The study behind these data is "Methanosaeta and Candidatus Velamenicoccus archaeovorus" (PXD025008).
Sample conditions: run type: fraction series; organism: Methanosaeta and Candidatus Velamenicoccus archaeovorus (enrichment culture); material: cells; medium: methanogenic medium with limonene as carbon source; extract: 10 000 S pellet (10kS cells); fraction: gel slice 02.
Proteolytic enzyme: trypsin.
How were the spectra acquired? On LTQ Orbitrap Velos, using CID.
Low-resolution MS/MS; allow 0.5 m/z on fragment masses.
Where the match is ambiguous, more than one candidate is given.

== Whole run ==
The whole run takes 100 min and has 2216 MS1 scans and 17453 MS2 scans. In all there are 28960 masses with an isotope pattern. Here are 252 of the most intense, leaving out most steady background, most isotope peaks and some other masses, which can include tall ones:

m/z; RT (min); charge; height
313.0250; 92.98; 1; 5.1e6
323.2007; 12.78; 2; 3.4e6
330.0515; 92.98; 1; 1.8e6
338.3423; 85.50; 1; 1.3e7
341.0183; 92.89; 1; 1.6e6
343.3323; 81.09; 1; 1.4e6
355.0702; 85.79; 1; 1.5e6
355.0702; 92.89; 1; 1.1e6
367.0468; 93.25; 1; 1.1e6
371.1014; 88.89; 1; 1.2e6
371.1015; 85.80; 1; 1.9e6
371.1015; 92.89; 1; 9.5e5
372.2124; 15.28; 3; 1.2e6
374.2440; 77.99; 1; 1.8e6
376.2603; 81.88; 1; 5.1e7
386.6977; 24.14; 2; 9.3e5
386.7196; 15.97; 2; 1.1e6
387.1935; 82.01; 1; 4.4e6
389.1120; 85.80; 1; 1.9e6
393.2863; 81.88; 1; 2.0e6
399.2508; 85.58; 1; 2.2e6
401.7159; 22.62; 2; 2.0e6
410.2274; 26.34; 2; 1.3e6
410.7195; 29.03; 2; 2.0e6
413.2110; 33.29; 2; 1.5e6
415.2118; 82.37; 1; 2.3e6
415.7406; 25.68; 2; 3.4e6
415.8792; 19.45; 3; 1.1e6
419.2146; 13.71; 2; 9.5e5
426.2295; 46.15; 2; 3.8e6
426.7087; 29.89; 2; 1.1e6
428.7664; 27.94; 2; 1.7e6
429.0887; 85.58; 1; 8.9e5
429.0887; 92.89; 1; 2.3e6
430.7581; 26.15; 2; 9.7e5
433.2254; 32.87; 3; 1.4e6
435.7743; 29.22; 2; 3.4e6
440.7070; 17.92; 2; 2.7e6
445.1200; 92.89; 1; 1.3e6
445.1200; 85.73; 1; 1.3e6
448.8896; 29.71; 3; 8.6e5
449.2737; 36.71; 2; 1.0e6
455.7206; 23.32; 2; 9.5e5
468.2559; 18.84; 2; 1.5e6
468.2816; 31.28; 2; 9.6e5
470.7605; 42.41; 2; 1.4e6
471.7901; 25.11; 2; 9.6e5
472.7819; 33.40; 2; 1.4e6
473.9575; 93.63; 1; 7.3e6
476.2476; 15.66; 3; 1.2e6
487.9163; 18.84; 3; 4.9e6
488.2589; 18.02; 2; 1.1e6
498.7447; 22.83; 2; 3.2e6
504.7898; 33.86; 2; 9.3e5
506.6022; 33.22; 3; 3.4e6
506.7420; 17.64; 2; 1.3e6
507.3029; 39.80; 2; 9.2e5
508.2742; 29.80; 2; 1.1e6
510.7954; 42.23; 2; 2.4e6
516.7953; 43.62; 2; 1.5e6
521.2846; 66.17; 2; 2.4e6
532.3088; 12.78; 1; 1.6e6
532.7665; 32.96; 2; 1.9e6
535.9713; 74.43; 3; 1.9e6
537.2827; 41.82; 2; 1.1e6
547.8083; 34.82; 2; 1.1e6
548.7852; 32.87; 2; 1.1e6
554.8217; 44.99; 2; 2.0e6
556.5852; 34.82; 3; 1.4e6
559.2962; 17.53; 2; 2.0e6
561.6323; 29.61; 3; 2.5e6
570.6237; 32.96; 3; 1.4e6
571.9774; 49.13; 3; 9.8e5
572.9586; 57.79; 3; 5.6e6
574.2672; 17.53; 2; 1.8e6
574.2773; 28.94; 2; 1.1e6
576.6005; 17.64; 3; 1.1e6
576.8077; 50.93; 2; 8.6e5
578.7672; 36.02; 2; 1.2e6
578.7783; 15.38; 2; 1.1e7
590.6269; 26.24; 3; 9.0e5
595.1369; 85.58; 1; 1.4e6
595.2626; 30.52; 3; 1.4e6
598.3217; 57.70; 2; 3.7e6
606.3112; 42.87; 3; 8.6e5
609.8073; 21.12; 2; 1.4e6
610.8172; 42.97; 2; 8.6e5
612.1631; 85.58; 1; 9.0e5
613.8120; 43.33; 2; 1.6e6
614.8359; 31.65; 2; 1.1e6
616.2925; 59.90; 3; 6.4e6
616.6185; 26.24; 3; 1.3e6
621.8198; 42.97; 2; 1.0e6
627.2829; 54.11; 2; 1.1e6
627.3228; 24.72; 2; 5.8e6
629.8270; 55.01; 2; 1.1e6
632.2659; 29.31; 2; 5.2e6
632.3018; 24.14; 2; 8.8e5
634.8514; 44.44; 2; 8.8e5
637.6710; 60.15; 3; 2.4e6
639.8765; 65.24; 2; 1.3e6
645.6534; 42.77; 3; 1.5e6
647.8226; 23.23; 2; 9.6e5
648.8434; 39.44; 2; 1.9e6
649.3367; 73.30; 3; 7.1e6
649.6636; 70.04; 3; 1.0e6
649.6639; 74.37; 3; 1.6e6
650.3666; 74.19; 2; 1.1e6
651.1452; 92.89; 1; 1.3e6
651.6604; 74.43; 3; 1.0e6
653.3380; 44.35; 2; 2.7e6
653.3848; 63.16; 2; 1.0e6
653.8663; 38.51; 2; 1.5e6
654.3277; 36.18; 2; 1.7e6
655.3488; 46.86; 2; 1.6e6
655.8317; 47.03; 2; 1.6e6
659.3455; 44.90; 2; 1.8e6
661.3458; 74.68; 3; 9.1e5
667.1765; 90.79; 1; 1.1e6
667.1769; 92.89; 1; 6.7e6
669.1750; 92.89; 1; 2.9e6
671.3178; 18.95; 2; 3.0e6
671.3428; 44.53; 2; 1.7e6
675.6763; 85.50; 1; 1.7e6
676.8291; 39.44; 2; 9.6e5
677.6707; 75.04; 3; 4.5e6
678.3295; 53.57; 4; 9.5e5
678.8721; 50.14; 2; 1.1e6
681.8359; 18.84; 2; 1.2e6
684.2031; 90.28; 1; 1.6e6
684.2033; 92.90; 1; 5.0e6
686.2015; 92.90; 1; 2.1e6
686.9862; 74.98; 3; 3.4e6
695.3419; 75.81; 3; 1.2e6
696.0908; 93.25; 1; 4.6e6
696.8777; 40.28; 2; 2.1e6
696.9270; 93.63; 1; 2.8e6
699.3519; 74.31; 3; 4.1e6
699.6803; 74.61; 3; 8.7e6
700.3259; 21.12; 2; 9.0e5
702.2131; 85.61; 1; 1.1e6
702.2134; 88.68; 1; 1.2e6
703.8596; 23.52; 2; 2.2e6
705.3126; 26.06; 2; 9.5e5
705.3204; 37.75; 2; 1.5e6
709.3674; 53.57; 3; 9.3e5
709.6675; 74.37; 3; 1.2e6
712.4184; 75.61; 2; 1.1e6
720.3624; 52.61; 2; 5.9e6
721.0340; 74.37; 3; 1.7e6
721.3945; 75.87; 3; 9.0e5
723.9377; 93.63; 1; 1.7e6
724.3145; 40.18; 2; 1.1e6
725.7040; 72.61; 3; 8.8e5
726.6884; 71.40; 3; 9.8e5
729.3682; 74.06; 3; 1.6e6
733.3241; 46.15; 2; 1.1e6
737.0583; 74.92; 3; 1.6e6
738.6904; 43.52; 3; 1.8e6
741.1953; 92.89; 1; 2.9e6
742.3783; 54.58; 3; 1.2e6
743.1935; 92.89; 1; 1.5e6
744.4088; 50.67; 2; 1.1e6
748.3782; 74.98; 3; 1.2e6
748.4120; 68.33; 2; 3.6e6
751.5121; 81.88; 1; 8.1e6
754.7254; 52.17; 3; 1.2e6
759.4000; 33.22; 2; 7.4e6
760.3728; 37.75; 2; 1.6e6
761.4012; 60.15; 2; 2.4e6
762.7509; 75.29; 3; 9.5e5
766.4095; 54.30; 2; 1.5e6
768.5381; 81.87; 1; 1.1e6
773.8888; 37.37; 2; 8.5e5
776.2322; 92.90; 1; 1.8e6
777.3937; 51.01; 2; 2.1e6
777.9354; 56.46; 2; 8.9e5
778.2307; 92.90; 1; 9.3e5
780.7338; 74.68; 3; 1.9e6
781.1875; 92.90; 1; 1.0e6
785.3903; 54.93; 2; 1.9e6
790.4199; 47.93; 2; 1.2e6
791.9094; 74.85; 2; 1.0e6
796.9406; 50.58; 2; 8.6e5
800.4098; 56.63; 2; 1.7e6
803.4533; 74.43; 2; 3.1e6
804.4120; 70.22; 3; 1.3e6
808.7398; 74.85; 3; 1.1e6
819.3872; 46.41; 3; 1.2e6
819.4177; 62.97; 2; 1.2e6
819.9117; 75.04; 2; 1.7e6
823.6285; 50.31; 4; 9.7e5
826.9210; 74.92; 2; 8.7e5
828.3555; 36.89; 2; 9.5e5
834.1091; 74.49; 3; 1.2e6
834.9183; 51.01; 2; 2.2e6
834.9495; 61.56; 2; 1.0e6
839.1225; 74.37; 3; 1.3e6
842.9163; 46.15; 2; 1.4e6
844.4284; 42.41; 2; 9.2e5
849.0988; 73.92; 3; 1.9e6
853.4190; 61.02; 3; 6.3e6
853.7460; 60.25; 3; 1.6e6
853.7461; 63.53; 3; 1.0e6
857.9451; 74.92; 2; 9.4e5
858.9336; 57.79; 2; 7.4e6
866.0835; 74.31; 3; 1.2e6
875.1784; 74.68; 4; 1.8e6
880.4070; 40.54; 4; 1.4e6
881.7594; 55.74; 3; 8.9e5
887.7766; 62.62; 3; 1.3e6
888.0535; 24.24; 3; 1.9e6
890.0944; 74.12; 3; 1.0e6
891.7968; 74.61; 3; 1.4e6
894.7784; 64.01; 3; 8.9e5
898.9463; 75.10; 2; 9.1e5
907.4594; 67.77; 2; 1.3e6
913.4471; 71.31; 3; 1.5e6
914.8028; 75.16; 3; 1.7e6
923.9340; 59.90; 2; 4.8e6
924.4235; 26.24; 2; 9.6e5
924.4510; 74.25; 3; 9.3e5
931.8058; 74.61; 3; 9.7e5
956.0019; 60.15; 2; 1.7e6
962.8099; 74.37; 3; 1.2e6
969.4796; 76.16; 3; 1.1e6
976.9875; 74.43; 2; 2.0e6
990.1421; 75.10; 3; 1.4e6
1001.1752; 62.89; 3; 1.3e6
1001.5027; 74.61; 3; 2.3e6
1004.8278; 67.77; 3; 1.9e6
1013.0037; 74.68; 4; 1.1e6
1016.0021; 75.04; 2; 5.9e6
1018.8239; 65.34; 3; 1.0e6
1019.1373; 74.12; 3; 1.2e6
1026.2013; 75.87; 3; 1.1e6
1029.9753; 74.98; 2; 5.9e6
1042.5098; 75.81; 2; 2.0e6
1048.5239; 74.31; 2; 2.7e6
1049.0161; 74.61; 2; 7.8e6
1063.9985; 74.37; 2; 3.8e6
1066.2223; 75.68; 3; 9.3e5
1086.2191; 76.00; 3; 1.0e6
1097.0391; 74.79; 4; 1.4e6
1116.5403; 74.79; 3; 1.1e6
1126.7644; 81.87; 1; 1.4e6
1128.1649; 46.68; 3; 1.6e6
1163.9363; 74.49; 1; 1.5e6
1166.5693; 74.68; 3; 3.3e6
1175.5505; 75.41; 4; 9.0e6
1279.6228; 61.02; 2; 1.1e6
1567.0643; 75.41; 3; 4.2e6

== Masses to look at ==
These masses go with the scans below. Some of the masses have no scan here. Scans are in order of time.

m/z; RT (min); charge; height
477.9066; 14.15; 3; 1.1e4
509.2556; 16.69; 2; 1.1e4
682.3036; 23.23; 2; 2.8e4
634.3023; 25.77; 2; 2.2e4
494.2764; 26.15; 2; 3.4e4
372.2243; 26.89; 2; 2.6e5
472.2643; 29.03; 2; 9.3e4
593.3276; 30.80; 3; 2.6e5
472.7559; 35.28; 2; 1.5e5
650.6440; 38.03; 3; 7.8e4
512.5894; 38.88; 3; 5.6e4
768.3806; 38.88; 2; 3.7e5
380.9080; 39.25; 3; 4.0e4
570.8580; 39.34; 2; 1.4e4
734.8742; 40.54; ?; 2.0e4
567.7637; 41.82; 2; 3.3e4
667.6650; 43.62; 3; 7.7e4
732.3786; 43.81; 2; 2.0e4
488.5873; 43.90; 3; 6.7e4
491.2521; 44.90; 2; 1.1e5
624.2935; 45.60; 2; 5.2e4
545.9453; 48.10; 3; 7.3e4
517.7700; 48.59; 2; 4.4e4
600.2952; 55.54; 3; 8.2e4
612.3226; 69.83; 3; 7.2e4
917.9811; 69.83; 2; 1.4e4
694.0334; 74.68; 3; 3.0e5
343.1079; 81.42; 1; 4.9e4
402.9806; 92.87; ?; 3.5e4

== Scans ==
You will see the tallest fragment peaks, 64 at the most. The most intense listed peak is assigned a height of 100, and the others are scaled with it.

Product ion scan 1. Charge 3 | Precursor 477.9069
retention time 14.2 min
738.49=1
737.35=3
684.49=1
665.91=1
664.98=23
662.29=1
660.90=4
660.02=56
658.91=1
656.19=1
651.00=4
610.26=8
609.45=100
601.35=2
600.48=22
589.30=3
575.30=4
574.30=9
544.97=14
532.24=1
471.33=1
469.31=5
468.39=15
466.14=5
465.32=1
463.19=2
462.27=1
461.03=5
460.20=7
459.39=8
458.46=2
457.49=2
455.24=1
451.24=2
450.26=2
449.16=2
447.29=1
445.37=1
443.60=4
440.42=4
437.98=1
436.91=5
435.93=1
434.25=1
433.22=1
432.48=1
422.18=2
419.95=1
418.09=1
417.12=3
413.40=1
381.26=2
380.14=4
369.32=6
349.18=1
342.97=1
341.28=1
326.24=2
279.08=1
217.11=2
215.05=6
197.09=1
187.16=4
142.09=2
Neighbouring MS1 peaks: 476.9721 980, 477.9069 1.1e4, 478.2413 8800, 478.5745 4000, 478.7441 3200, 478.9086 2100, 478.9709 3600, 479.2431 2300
Best match: ITEGKGQEGDIER
Est. probability: 99%
Marked peaks: 417.12 y3, 589.30 y5, 544.97 y10 2+, 609.45 y11 2+, 660.02 y12 2+, 215.05 b2, 422.18 b8 2+, 600.48 y11-H2O 2+, 187.16 a2, 418.09 y3 isotope

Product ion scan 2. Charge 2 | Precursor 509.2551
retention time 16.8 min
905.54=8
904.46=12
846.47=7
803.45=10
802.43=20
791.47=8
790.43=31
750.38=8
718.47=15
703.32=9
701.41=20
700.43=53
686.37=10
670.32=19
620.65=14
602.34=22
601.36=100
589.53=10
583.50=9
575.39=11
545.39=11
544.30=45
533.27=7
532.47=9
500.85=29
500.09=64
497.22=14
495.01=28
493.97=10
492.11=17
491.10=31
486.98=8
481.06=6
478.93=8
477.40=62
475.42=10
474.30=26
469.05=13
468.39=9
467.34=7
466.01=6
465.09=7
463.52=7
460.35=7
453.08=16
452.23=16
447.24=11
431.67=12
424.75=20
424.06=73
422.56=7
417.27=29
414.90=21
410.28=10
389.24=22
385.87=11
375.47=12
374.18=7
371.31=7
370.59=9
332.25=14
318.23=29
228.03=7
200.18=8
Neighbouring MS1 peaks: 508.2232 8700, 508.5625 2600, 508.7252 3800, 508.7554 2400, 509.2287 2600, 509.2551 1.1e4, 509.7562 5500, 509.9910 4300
Best match: IGM[Oxidation]VGPN[Deamidated]GAGK
Est. probability: 98%
Marked peaks: 332.25 y4, 447.24 y5, 544.30 y6, 601.36 y7, 700.43 y8, 424.06 y9 2+, 904.46 y10, 318.23 b3, 417.27 b4, 474.30 b5, 686.37 b7, 389.24 a4, 500.09 precursor-H2O 2+, 475.42 b5 isotope, 545.39 y6 isotope, 602.34 y7 isotope, 701.41 y8 isotope, 905.54 y10 isotope

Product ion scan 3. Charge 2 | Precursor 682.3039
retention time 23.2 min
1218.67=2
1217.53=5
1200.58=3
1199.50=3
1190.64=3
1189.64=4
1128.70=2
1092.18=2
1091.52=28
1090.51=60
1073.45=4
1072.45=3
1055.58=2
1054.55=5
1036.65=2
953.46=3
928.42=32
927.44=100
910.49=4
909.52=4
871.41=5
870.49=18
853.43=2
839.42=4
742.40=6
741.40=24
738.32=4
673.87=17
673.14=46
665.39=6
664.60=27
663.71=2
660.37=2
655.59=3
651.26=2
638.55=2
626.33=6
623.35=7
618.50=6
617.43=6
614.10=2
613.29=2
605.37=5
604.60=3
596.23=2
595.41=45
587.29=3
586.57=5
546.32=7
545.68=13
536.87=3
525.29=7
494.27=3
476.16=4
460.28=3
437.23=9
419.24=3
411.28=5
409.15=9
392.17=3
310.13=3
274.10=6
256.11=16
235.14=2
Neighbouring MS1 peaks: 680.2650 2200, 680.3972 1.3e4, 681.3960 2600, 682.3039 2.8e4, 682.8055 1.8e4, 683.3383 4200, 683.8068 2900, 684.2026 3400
Best match: SSVYGEDTNTYK
Est. probability: 99%
Marked peaks: 310.13 y2, 411.28 y3, 525.29 y4, 626.33 y5, 741.40 y6, 870.49 y7, 927.44 y8, 1090.51 y9, 545.68 y9 2+, 1189.64 y10, 595.41 y10 2+, 274.10 b3, 437.23 b4, 494.27 b5, 623.35 b6, 738.32 b7, 839.42 b8, 953.46 b9, 1054.55 b10, 1217.53 b11, 853.43 y7-NH3, 909.52 y8-H2O, 1072.45 y9-H2O, 1073.45 y9-NH3, 256.11 b3-H2O, 419.24 b4-H2O, 476.16 b5-H2O, 605.37 b6-H2O, 1199.50 b11-H2O, 409.15 a4, 673.14 precursor-H2O 2+, 742.40 y6 isotope, 871.41 y7 isotope, 928.42 y8 isotope, 1055.58 b10 isotope, 1091.52 y9 isotope, 1190.64 y10 isotope, 1218.67 b11 isotope

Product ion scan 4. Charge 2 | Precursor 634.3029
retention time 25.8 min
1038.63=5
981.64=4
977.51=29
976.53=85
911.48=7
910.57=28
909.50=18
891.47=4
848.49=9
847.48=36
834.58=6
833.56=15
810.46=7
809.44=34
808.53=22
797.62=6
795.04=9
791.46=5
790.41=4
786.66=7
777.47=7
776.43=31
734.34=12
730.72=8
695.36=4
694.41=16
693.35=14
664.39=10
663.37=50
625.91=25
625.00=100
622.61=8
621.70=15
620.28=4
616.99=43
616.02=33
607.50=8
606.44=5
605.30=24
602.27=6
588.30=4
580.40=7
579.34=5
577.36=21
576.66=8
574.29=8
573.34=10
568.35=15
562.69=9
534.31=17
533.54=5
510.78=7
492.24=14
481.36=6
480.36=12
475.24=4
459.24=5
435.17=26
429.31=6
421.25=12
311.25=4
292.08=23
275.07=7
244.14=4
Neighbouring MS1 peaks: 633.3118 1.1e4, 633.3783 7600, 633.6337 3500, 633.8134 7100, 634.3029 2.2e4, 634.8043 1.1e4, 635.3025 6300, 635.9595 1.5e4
Best match: YQEAIEVC[Propionamide]NK
Est. probability: 99%
Marked peaks: 435.17 y3, 534.31 y4, 663.37 y5, 776.43 y6, 847.48 y7, 976.53 y8, 292.08 b2, 421.25 b3, 492.24 b4, 605.30 b5, 734.34 b6, 833.56 b7, 244.14 y2-NH3, 275.07 b2-NH3, 475.24 b4-NH3, 588.30 b5-NH3, 577.36 a5, 625.00 precursor-H2O 2+, 606.44 b5 isotope, 664.39 y5 isotope, 777.47 y6 isotope, 834.58 b7 isotope, 848.49 y7 isotope, 977.51 y8 isotope

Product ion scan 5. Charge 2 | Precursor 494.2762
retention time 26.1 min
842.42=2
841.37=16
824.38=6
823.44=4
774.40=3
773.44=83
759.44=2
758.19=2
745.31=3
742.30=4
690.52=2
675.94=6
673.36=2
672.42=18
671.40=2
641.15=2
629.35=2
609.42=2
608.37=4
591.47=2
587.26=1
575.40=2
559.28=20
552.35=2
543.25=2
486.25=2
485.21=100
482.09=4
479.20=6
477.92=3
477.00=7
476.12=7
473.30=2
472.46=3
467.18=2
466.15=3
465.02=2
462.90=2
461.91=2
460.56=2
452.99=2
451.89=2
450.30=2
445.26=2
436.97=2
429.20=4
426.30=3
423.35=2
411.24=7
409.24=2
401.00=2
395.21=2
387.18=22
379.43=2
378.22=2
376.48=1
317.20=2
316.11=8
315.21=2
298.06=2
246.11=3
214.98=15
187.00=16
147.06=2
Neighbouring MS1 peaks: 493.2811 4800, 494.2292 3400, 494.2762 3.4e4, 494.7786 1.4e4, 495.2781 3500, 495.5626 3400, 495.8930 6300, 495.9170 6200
Best match: DVTLNQAVK
Est. probability: 99%
Marked peaks: 246.11 y2, 445.26 y4, 559.28 y5, 672.42 y6, 773.44 y7, 387.18 y7 2+, 214.98 b2, 316.11 b3, 429.20 b4, 671.40 b6, 742.30 b7, 841.37 b8, 411.24 b4-H2O, 823.44 b8-H2O, 824.38 b8-NH3, 187.00 a2, 485.21 precursor-H2O 2+, 673.36 y6 isotope, 774.40 y7 isotope, 842.42 b8 isotope

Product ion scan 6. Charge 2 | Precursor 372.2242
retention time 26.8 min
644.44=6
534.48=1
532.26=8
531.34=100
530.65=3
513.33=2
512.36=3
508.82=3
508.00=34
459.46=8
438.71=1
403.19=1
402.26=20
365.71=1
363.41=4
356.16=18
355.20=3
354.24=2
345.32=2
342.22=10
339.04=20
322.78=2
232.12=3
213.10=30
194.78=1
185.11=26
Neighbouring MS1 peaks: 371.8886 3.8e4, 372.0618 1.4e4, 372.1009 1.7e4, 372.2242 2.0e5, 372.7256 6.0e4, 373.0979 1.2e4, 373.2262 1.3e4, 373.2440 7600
Best match: VLEGLGR
Est. probability: 99%
Marked peaks: 232.12 y2, 345.32 y3, 402.26 y4, 531.34 y5, 644.44 y6, 322.78 y6 2+, 213.10 b2, 342.22 b3, 512.36 b5, 185.11 a2, 363.41 precursor-H2O 2+, 403.19 y4 isotope, 532.26 y5 isotope

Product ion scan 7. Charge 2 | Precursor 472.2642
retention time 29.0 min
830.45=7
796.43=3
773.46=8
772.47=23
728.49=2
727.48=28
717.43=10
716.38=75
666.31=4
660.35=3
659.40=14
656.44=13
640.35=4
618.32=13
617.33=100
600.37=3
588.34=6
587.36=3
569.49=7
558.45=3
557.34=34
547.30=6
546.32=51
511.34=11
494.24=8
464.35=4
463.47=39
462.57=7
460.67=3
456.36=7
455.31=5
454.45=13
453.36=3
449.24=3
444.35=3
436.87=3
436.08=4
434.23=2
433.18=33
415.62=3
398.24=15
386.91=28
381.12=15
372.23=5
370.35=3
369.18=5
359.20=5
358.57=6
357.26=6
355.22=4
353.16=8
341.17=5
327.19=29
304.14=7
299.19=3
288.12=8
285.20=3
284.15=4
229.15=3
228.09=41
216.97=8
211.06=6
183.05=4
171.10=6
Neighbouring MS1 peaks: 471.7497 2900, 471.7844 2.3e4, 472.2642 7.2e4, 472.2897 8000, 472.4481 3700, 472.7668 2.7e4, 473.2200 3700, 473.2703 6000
Best match: LNVALEER
Est. probability: 99%
Marked peaks: 304.14 y2, 433.18 y3, 546.32 y4, 617.33 y5, 716.38 y6, 830.45 y7, 228.09 b2, 327.19 b3, 398.24 b4, 511.34 b5, 640.35 b6, 600.37 y5-NH3, 211.06 b2-NH3, 381.12 b4-NH3, 494.24 b5-NH3, 299.19 a3, 463.47 precursor-H2O 2+, 434.23 y3 isotope, 547.30 y4 isotope, 618.32 y5 isotope, 717.43 y6 isotope

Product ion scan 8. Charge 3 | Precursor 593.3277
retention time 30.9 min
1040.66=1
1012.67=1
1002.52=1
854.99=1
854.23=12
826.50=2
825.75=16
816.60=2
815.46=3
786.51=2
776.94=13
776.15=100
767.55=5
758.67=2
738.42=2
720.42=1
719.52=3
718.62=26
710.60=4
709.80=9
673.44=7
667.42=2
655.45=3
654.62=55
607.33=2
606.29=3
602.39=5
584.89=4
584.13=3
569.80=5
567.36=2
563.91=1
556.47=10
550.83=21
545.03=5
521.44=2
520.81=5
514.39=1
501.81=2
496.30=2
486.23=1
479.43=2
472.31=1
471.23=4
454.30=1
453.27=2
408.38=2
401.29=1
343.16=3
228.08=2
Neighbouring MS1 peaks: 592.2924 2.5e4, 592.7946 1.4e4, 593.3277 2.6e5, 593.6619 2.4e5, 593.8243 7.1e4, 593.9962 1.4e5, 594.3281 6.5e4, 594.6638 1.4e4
Best match: AGVDQPVAPKPVETIEK
Est. probability: 99%
Marked peaks: 815.46 y7, 520.81 y9 2+, 556.47 y10 2+, 654.62 y12 2+, 718.62 y13 2+, 776.15 y14 2+, 825.75 y15 2+, 550.83 y15 3+, 854.23 y16 2+, 569.80 y16 3+, 343.16 b4, 471.23 b5, 738.42 b8, 602.39 y5-NH3, 709.80 y13-H2O 2+ or y13-NH3 2+, 472.31 b5 isotope, 816.60 y7 isotope

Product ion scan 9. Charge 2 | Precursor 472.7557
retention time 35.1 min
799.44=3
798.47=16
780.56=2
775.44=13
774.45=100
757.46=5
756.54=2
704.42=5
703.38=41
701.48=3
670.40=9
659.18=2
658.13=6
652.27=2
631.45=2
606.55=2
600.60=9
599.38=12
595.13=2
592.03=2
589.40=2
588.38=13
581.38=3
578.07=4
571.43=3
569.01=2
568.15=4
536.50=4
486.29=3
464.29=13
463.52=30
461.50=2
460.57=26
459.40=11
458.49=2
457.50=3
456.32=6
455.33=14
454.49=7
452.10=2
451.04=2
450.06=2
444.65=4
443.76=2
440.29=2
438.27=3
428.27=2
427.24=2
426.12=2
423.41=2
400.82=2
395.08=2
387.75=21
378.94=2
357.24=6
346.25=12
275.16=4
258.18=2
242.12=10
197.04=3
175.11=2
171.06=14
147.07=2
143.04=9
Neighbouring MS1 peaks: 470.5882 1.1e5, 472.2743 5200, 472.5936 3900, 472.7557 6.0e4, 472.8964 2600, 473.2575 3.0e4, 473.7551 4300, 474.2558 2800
Best match: GLADELAQK
Est. probability: 99%
Marked peaks: 147.07 y1, 275.16 y2, 346.25 y3, 459.40 y4, 588.38 y5, 703.38 y6, 774.45 y7, 387.75 y7 2+, 171.06 b2, 242.12 b3, 357.24 b4, 486.29 b5, 599.38 b6, 670.40 b7, 798.47 b8, 258.18 y2-NH3, 757.46 y7-NH3, 581.38 b6-H2O, 143.04 a2, 463.52 precursor-H2O 2+, 589.40 y5 isotope, 704.42 y6 isotope, 775.44 y7 isotope, 799.44 b8 isotope

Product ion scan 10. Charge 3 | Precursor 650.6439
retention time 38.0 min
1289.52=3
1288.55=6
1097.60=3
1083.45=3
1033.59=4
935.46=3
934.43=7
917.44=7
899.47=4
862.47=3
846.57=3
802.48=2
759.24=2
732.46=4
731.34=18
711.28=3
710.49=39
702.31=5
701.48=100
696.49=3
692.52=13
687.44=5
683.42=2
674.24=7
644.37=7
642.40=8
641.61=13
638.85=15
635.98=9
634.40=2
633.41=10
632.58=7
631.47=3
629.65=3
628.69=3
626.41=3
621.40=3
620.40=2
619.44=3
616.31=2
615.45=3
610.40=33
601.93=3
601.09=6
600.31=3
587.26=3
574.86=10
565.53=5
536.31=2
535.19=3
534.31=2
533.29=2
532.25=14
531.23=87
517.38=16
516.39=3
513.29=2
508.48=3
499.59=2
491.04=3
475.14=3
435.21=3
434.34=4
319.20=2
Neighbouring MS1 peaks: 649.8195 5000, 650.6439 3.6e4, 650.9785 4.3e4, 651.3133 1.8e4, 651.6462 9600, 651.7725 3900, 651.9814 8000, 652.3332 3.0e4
Best match: RVDESSPYVDASLPDGSR
Est. probability: 99%
Marked peaks: 319.20 y3, 531.23 y5, 644.37 y6, 731.34 y7, 802.48 y8, 638.85 y12 2+, 587.26 b5, 674.24 b6, 934.43 b8, 1033.59 b9, 517.38 b9 2+, 574.86 b10 2+, 610.40 b11 2+, 710.49 b13 2+, 513.29 y5-H2O, 626.41 y6-H2O, 1288.55 b12-H2O, 701.48 b13-H2O 2+, 532.25 y5 isotope, 732.46 y7 isotope, 935.46 b8 isotope

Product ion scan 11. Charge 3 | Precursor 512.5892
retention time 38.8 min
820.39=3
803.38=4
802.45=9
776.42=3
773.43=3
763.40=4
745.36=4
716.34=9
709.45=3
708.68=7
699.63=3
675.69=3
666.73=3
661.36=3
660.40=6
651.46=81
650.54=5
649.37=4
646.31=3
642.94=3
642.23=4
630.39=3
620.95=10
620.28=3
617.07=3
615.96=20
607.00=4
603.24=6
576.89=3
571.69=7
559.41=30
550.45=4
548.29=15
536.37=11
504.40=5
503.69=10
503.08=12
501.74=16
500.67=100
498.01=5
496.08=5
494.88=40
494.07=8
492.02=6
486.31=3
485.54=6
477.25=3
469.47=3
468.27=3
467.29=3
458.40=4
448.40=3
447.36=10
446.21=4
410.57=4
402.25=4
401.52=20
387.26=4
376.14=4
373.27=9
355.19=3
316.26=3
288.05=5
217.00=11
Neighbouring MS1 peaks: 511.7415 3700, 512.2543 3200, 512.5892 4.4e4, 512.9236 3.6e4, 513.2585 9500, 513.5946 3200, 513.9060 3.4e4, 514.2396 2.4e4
Best match: TDALDSLGNTTAATGK
Est. probability: 99%
Marked peaks: 376.14 y4, 447.36 y5, 548.29 y6, 649.37 y7, 763.40 y8, 820.39 y9, 467.29 y10 2+, 660.40 y14 2+, 217.00 b2, 603.24 b6, 716.34 b7, 773.43 b8, 494.88 b10 2+, 559.41 y12-H2O 2+, 651.46 y14-H2O 2+, 536.37 b11-H2O 2+, 373.27 y8-H2O 2+ or a4, 448.40 y5 isotope

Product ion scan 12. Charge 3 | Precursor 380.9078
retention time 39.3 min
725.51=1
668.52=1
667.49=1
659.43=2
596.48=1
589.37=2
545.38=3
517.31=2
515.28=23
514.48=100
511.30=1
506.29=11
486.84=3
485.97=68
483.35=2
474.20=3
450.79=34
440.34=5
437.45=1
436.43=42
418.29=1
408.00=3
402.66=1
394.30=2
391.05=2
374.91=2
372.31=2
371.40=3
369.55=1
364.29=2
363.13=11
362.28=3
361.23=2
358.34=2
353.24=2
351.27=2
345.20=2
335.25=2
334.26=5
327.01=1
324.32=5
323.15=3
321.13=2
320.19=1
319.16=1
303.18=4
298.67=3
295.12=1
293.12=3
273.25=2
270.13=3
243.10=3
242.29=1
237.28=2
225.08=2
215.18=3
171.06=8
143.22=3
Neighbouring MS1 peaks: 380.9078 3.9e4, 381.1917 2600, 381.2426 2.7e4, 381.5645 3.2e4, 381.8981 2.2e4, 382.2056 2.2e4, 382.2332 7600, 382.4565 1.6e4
Best match: LGVGLAIVDKR
Est. probability: 98%
Marked peaks: 303.18 y2, 351.27 y6 2+, 408.00 y7 2+, 436.43 y8 2+, 485.97 y9 2+, 514.48 y10 2+, 171.06 b2, 270.13 b3, 440.34 b5, 362.28 b8 2+, 506.29 y10-NH3 2+

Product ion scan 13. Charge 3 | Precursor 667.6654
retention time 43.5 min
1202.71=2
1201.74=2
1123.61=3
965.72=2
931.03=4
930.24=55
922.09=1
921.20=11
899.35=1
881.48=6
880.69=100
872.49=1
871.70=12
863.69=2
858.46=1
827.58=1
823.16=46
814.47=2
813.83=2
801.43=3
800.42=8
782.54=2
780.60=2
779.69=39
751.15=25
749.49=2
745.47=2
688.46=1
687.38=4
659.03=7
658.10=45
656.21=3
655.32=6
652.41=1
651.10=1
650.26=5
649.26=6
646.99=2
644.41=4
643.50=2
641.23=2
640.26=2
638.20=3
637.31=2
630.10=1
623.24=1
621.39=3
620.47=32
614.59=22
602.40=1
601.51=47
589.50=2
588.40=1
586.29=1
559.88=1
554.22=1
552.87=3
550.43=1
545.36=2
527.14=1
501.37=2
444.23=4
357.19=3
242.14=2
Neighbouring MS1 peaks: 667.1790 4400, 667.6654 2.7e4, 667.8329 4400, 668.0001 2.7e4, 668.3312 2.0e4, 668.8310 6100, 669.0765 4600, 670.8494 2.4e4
Best match: AAVDSGWIPYSHQVGQTGK
Est. probability: 99%
Marked peaks: 552.87 y10 2+, 1201.74 y11, 601.51 y11 2+, 658.10 y12 2+, 751.15 y13 2+, 779.69 y14 2+, 823.16 y15 2+, 880.69 y16 2+, 930.24 y17 2+, 620.47 y17 3+, 242.14 b3, 357.19 b4, 444.23 b5, 501.37 b6, 687.38 b7, 800.42 b8, 871.70 y16-H2O 2+, 921.20 y17-H2O 2+, 614.59 y17-H2O 3+, 688.46 b7 isotope, 801.43 b8 isotope, 1202.71 y11 isotope

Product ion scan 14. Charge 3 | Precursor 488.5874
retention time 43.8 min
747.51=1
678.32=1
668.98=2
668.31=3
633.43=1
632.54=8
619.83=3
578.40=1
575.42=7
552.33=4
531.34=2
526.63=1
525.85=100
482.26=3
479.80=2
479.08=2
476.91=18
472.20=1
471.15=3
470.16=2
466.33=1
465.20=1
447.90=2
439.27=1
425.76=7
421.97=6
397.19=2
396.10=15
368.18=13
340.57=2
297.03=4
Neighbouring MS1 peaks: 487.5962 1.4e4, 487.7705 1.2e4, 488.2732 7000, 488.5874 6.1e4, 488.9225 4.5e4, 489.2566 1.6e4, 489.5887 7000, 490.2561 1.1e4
Best match: EANVSLGLKDFDR
Est. probability: 99%
Marked peaks: 552.33 y4, 425.76 y7 2+, 482.26 y8 2+, 525.85 y9 2+, 575.42 y10 2+, 632.54 y11 2+, 297.03 b3-H2O, 396.10 b4-H2O, 447.90 b9-H2O 2+

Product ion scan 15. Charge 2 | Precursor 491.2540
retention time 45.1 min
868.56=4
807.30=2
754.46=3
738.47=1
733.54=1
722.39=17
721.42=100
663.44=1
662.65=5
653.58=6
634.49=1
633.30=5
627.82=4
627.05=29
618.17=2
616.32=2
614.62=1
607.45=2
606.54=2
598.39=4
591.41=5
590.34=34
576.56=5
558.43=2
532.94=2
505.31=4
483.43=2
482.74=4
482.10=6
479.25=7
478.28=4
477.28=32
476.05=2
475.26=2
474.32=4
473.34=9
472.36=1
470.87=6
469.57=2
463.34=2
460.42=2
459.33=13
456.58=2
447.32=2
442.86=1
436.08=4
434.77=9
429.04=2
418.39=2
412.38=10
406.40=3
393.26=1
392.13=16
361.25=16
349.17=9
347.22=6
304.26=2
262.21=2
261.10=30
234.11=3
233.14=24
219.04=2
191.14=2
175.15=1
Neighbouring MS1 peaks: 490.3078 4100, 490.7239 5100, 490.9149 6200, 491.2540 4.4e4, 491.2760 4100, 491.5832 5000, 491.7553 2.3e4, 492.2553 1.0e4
Best match: LFMLQC[Propionamide]R
Est. probability: 99%
Marked peaks: 349.17 y2, 477.28 y3, 590.34 y4, 721.42 y5, 361.25 y5 2+, 868.56 y6, 434.77 y6 2+, 261.10 b2, 392.13 b3, 505.31 b4, 633.30 b5, 459.33 y3-H2O, 233.14 a2, 393.26 b3 isotope, 460.42 y3-H2O isotope, 478.28 y3 isotope, 591.41 y4 isotope, 634.49 b5 isotope, 722.39 y5 isotope

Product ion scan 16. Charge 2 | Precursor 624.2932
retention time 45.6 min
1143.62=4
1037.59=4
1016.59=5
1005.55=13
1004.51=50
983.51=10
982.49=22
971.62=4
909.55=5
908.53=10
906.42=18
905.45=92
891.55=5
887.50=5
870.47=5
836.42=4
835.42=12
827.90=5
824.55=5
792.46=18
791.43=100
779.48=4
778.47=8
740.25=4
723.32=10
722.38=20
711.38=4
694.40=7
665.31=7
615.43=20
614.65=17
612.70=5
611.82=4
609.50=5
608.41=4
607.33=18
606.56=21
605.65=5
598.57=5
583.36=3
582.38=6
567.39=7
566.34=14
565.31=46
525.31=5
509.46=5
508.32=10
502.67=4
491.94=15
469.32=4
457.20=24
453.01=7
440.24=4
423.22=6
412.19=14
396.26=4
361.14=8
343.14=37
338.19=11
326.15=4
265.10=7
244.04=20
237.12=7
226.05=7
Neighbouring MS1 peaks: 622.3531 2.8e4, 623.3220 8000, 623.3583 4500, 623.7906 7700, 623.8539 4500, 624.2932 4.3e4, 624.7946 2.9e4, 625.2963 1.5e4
Best match: NEVNPWFEGR
Est. probability: 99%
Marked peaks: 361.14 y3, 508.32 y4, 694.40 y5, 791.43 y6, 396.26 y6 2+, 905.45 y7, 1004.51 y8, 244.04 b2, 343.14 b3, 457.20 b4, 740.25 b6, 1016.59 b8, 226.05 b2-H2O, 326.15 b3-NH3, 440.24 b4-NH3, 722.38 b6-H2O, 870.47 b7-NH3, 615.43 precursor-H2O 2+, 792.46 y6 isotope, 906.42 y7 isotope, 1005.55 y8 isotope

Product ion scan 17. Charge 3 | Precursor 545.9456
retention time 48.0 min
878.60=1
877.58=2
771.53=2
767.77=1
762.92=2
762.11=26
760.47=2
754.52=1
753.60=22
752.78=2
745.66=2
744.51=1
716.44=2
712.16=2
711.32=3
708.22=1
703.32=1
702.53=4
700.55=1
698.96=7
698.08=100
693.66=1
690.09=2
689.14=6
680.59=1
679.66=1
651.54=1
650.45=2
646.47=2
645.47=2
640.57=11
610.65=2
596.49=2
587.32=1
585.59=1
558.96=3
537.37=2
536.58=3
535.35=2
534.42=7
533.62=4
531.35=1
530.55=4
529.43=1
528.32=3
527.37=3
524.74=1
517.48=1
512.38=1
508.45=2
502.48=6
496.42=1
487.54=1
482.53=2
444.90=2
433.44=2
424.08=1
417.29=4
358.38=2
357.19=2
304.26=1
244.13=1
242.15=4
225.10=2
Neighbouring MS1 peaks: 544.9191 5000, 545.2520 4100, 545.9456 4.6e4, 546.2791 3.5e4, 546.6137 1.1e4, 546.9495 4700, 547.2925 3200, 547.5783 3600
Best match: IQDYLDKDDLLER
Est. probability: 99%
Marked peaks: 417.29 y3, 530.55 y4, 760.47 y6, 444.90 y7 2+, 558.96 y9 2+, 640.57 y10 2+, 698.08 y11 2+, 762.11 y12 2+, 242.15 b2, 610.65 b10 2+, 531.35 y4 isotope

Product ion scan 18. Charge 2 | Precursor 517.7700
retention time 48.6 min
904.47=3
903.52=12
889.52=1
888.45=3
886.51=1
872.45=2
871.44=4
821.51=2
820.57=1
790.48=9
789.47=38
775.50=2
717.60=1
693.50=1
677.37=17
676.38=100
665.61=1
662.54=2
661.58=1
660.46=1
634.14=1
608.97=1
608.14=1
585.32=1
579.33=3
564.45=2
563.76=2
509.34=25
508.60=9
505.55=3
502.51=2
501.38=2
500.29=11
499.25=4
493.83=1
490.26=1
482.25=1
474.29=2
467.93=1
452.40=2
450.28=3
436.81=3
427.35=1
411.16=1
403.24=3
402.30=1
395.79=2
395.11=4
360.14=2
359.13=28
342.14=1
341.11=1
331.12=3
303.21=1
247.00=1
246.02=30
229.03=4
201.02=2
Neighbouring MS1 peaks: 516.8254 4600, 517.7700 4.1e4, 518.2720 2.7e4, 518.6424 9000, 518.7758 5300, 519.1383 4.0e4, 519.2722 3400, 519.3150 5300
Best match: MNLPEFGVK
Est. probability: 99%
Marked peaks: 450.28 y4, 579.33 y5, 676.38 y6, 789.47 y7, 903.52 y8, 246.02 b2, 359.13 b3, 888.45 b8, 229.03 b2-NH3, 871.44 b8-NH3, 331.12 a3, 508.60 precursor-H2O 2+, 360.14 b3 isotope, 677.37 y6 isotope, 790.48 y7 isotope, 872.45 b8-NH3 isotope, 889.52 b8 isotope, 904.47 y8 isotope

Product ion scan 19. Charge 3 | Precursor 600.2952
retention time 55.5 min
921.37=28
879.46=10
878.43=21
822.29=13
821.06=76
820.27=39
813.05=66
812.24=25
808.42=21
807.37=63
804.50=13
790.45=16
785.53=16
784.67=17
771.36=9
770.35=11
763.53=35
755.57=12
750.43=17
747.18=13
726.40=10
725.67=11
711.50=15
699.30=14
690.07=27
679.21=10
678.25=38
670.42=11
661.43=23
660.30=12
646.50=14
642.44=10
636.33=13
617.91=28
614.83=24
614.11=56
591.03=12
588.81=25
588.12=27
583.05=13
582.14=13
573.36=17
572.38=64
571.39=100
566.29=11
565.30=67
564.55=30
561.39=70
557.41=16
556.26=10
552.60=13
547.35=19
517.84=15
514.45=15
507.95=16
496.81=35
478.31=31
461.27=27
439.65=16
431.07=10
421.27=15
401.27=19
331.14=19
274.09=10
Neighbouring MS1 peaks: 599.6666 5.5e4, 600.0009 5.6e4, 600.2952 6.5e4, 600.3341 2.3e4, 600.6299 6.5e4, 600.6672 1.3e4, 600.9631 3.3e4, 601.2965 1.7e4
Best match: C[Propionamide]VC[Propionamide]VLAEFRAENFR
Est. probability: 90%
Marked peaks: 565.30 y4, 636.33 y5, 763.53 y12 2+, 274.09 b2, 660.30 b5, 547.35 b4 or y4-H2O, 617.91 b10 2+ or y10-H2O 2+, 813.05 y13 2+ or b13 2+, 566.29 y4 isotope

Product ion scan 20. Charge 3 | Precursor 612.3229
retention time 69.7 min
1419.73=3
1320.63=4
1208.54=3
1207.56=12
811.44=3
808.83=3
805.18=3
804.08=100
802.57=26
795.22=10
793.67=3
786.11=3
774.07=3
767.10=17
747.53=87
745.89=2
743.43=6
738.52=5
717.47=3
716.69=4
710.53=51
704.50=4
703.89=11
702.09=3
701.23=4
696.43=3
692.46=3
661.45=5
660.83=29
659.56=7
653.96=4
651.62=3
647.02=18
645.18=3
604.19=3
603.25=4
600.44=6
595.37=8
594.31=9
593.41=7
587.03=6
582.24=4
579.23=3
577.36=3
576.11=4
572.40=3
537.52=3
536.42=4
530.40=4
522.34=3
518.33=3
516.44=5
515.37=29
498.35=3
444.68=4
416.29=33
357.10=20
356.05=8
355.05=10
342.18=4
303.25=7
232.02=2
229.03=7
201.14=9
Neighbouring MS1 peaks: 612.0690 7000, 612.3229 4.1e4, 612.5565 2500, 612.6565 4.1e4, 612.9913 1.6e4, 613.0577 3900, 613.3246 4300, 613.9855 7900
Best match: DLLSSFEDGKDIVIAGR
Est. probability: 99%
Marked peaks: 232.02 y2, 303.25 y3, 416.29 y4, 515.37 y5, 743.43 y7, 522.34 y10 2+, 587.03 y11 2+, 703.89 y13 2+, 747.53 y14 2+, 804.08 y15 2+, 229.03 b2, 342.18 b3, 1207.56 b11, 1320.63 b12, 1419.73 b13, 710.53 b13 2+, 767.10 b14 2+, 802.57 b15 2+, 795.22 y15-H2O 2+, 201.14 a2, 660.83 b12 2+ or y12 2+, 516.44 y5 isotope, 1208.54 b11 isotope

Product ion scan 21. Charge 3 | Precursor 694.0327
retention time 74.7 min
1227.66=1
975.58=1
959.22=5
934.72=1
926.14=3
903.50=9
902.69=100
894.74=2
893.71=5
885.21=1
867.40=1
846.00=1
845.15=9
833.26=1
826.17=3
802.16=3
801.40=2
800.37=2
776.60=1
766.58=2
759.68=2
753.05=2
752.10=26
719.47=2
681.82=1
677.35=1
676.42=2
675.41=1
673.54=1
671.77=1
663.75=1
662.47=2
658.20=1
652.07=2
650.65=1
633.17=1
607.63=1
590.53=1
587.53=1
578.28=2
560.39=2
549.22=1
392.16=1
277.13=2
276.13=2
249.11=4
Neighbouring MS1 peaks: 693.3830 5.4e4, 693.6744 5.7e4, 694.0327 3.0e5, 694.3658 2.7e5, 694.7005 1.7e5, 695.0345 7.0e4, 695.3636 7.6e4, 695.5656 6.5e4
Best match: YIDSVISEILEGKEIDTR
Est. probability: 99%
Marked peaks: 276.13 y2, 752.10 y13 2+, 845.15 y15 2+, 902.69 y16 2+, 959.22 y17 2+, 277.13 b2, 560.39 b5-H2O, 249.11 a2

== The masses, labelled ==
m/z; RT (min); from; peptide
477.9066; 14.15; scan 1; ITEGKGQEGDIER
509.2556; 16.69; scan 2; IGM[Oxidation]VGPN[Deamidated]GAGK
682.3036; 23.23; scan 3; SSVYGEDTNTYK
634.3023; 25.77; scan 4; YQEAIEVC[Propionamide]NK
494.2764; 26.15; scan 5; DVTLNQAVK
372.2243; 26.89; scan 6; VLEGLGR
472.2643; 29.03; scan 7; LNVALEER
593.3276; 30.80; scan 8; AGVDQPVAPKPVETIEK
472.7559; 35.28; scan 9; GLADELAQK
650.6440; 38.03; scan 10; RVDESSPYVDASLPDGSR
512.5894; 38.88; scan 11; TDALDSLGNTTAATGK
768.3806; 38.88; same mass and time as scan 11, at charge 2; TDALDSLGNTTAATGK
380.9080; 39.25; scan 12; LGVGLAIVDKR
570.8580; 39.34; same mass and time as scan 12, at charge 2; LGVGLAIVDKR
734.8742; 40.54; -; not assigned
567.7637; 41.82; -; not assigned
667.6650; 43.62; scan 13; AAVDSGWIPYSHQVGQTGK
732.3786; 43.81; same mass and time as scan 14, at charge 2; EANVSLGLKDFDR
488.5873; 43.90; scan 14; EANVSLGLKDFDR
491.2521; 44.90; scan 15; LFMLQC[Propionamide]R
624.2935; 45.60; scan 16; NEVNPWFEGR
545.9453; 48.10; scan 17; IQDYLDKDDLLER
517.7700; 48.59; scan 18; MNLPEFGVK
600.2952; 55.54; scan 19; C[Propionamide]VC[Propionamide]VLAEFRAENFR
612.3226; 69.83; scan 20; DLLSSFEDGKDIVIAGR
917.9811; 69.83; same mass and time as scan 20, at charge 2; DLLSSFEDGKDIVIAGR
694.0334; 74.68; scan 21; YIDSVISEILEGKEIDTR
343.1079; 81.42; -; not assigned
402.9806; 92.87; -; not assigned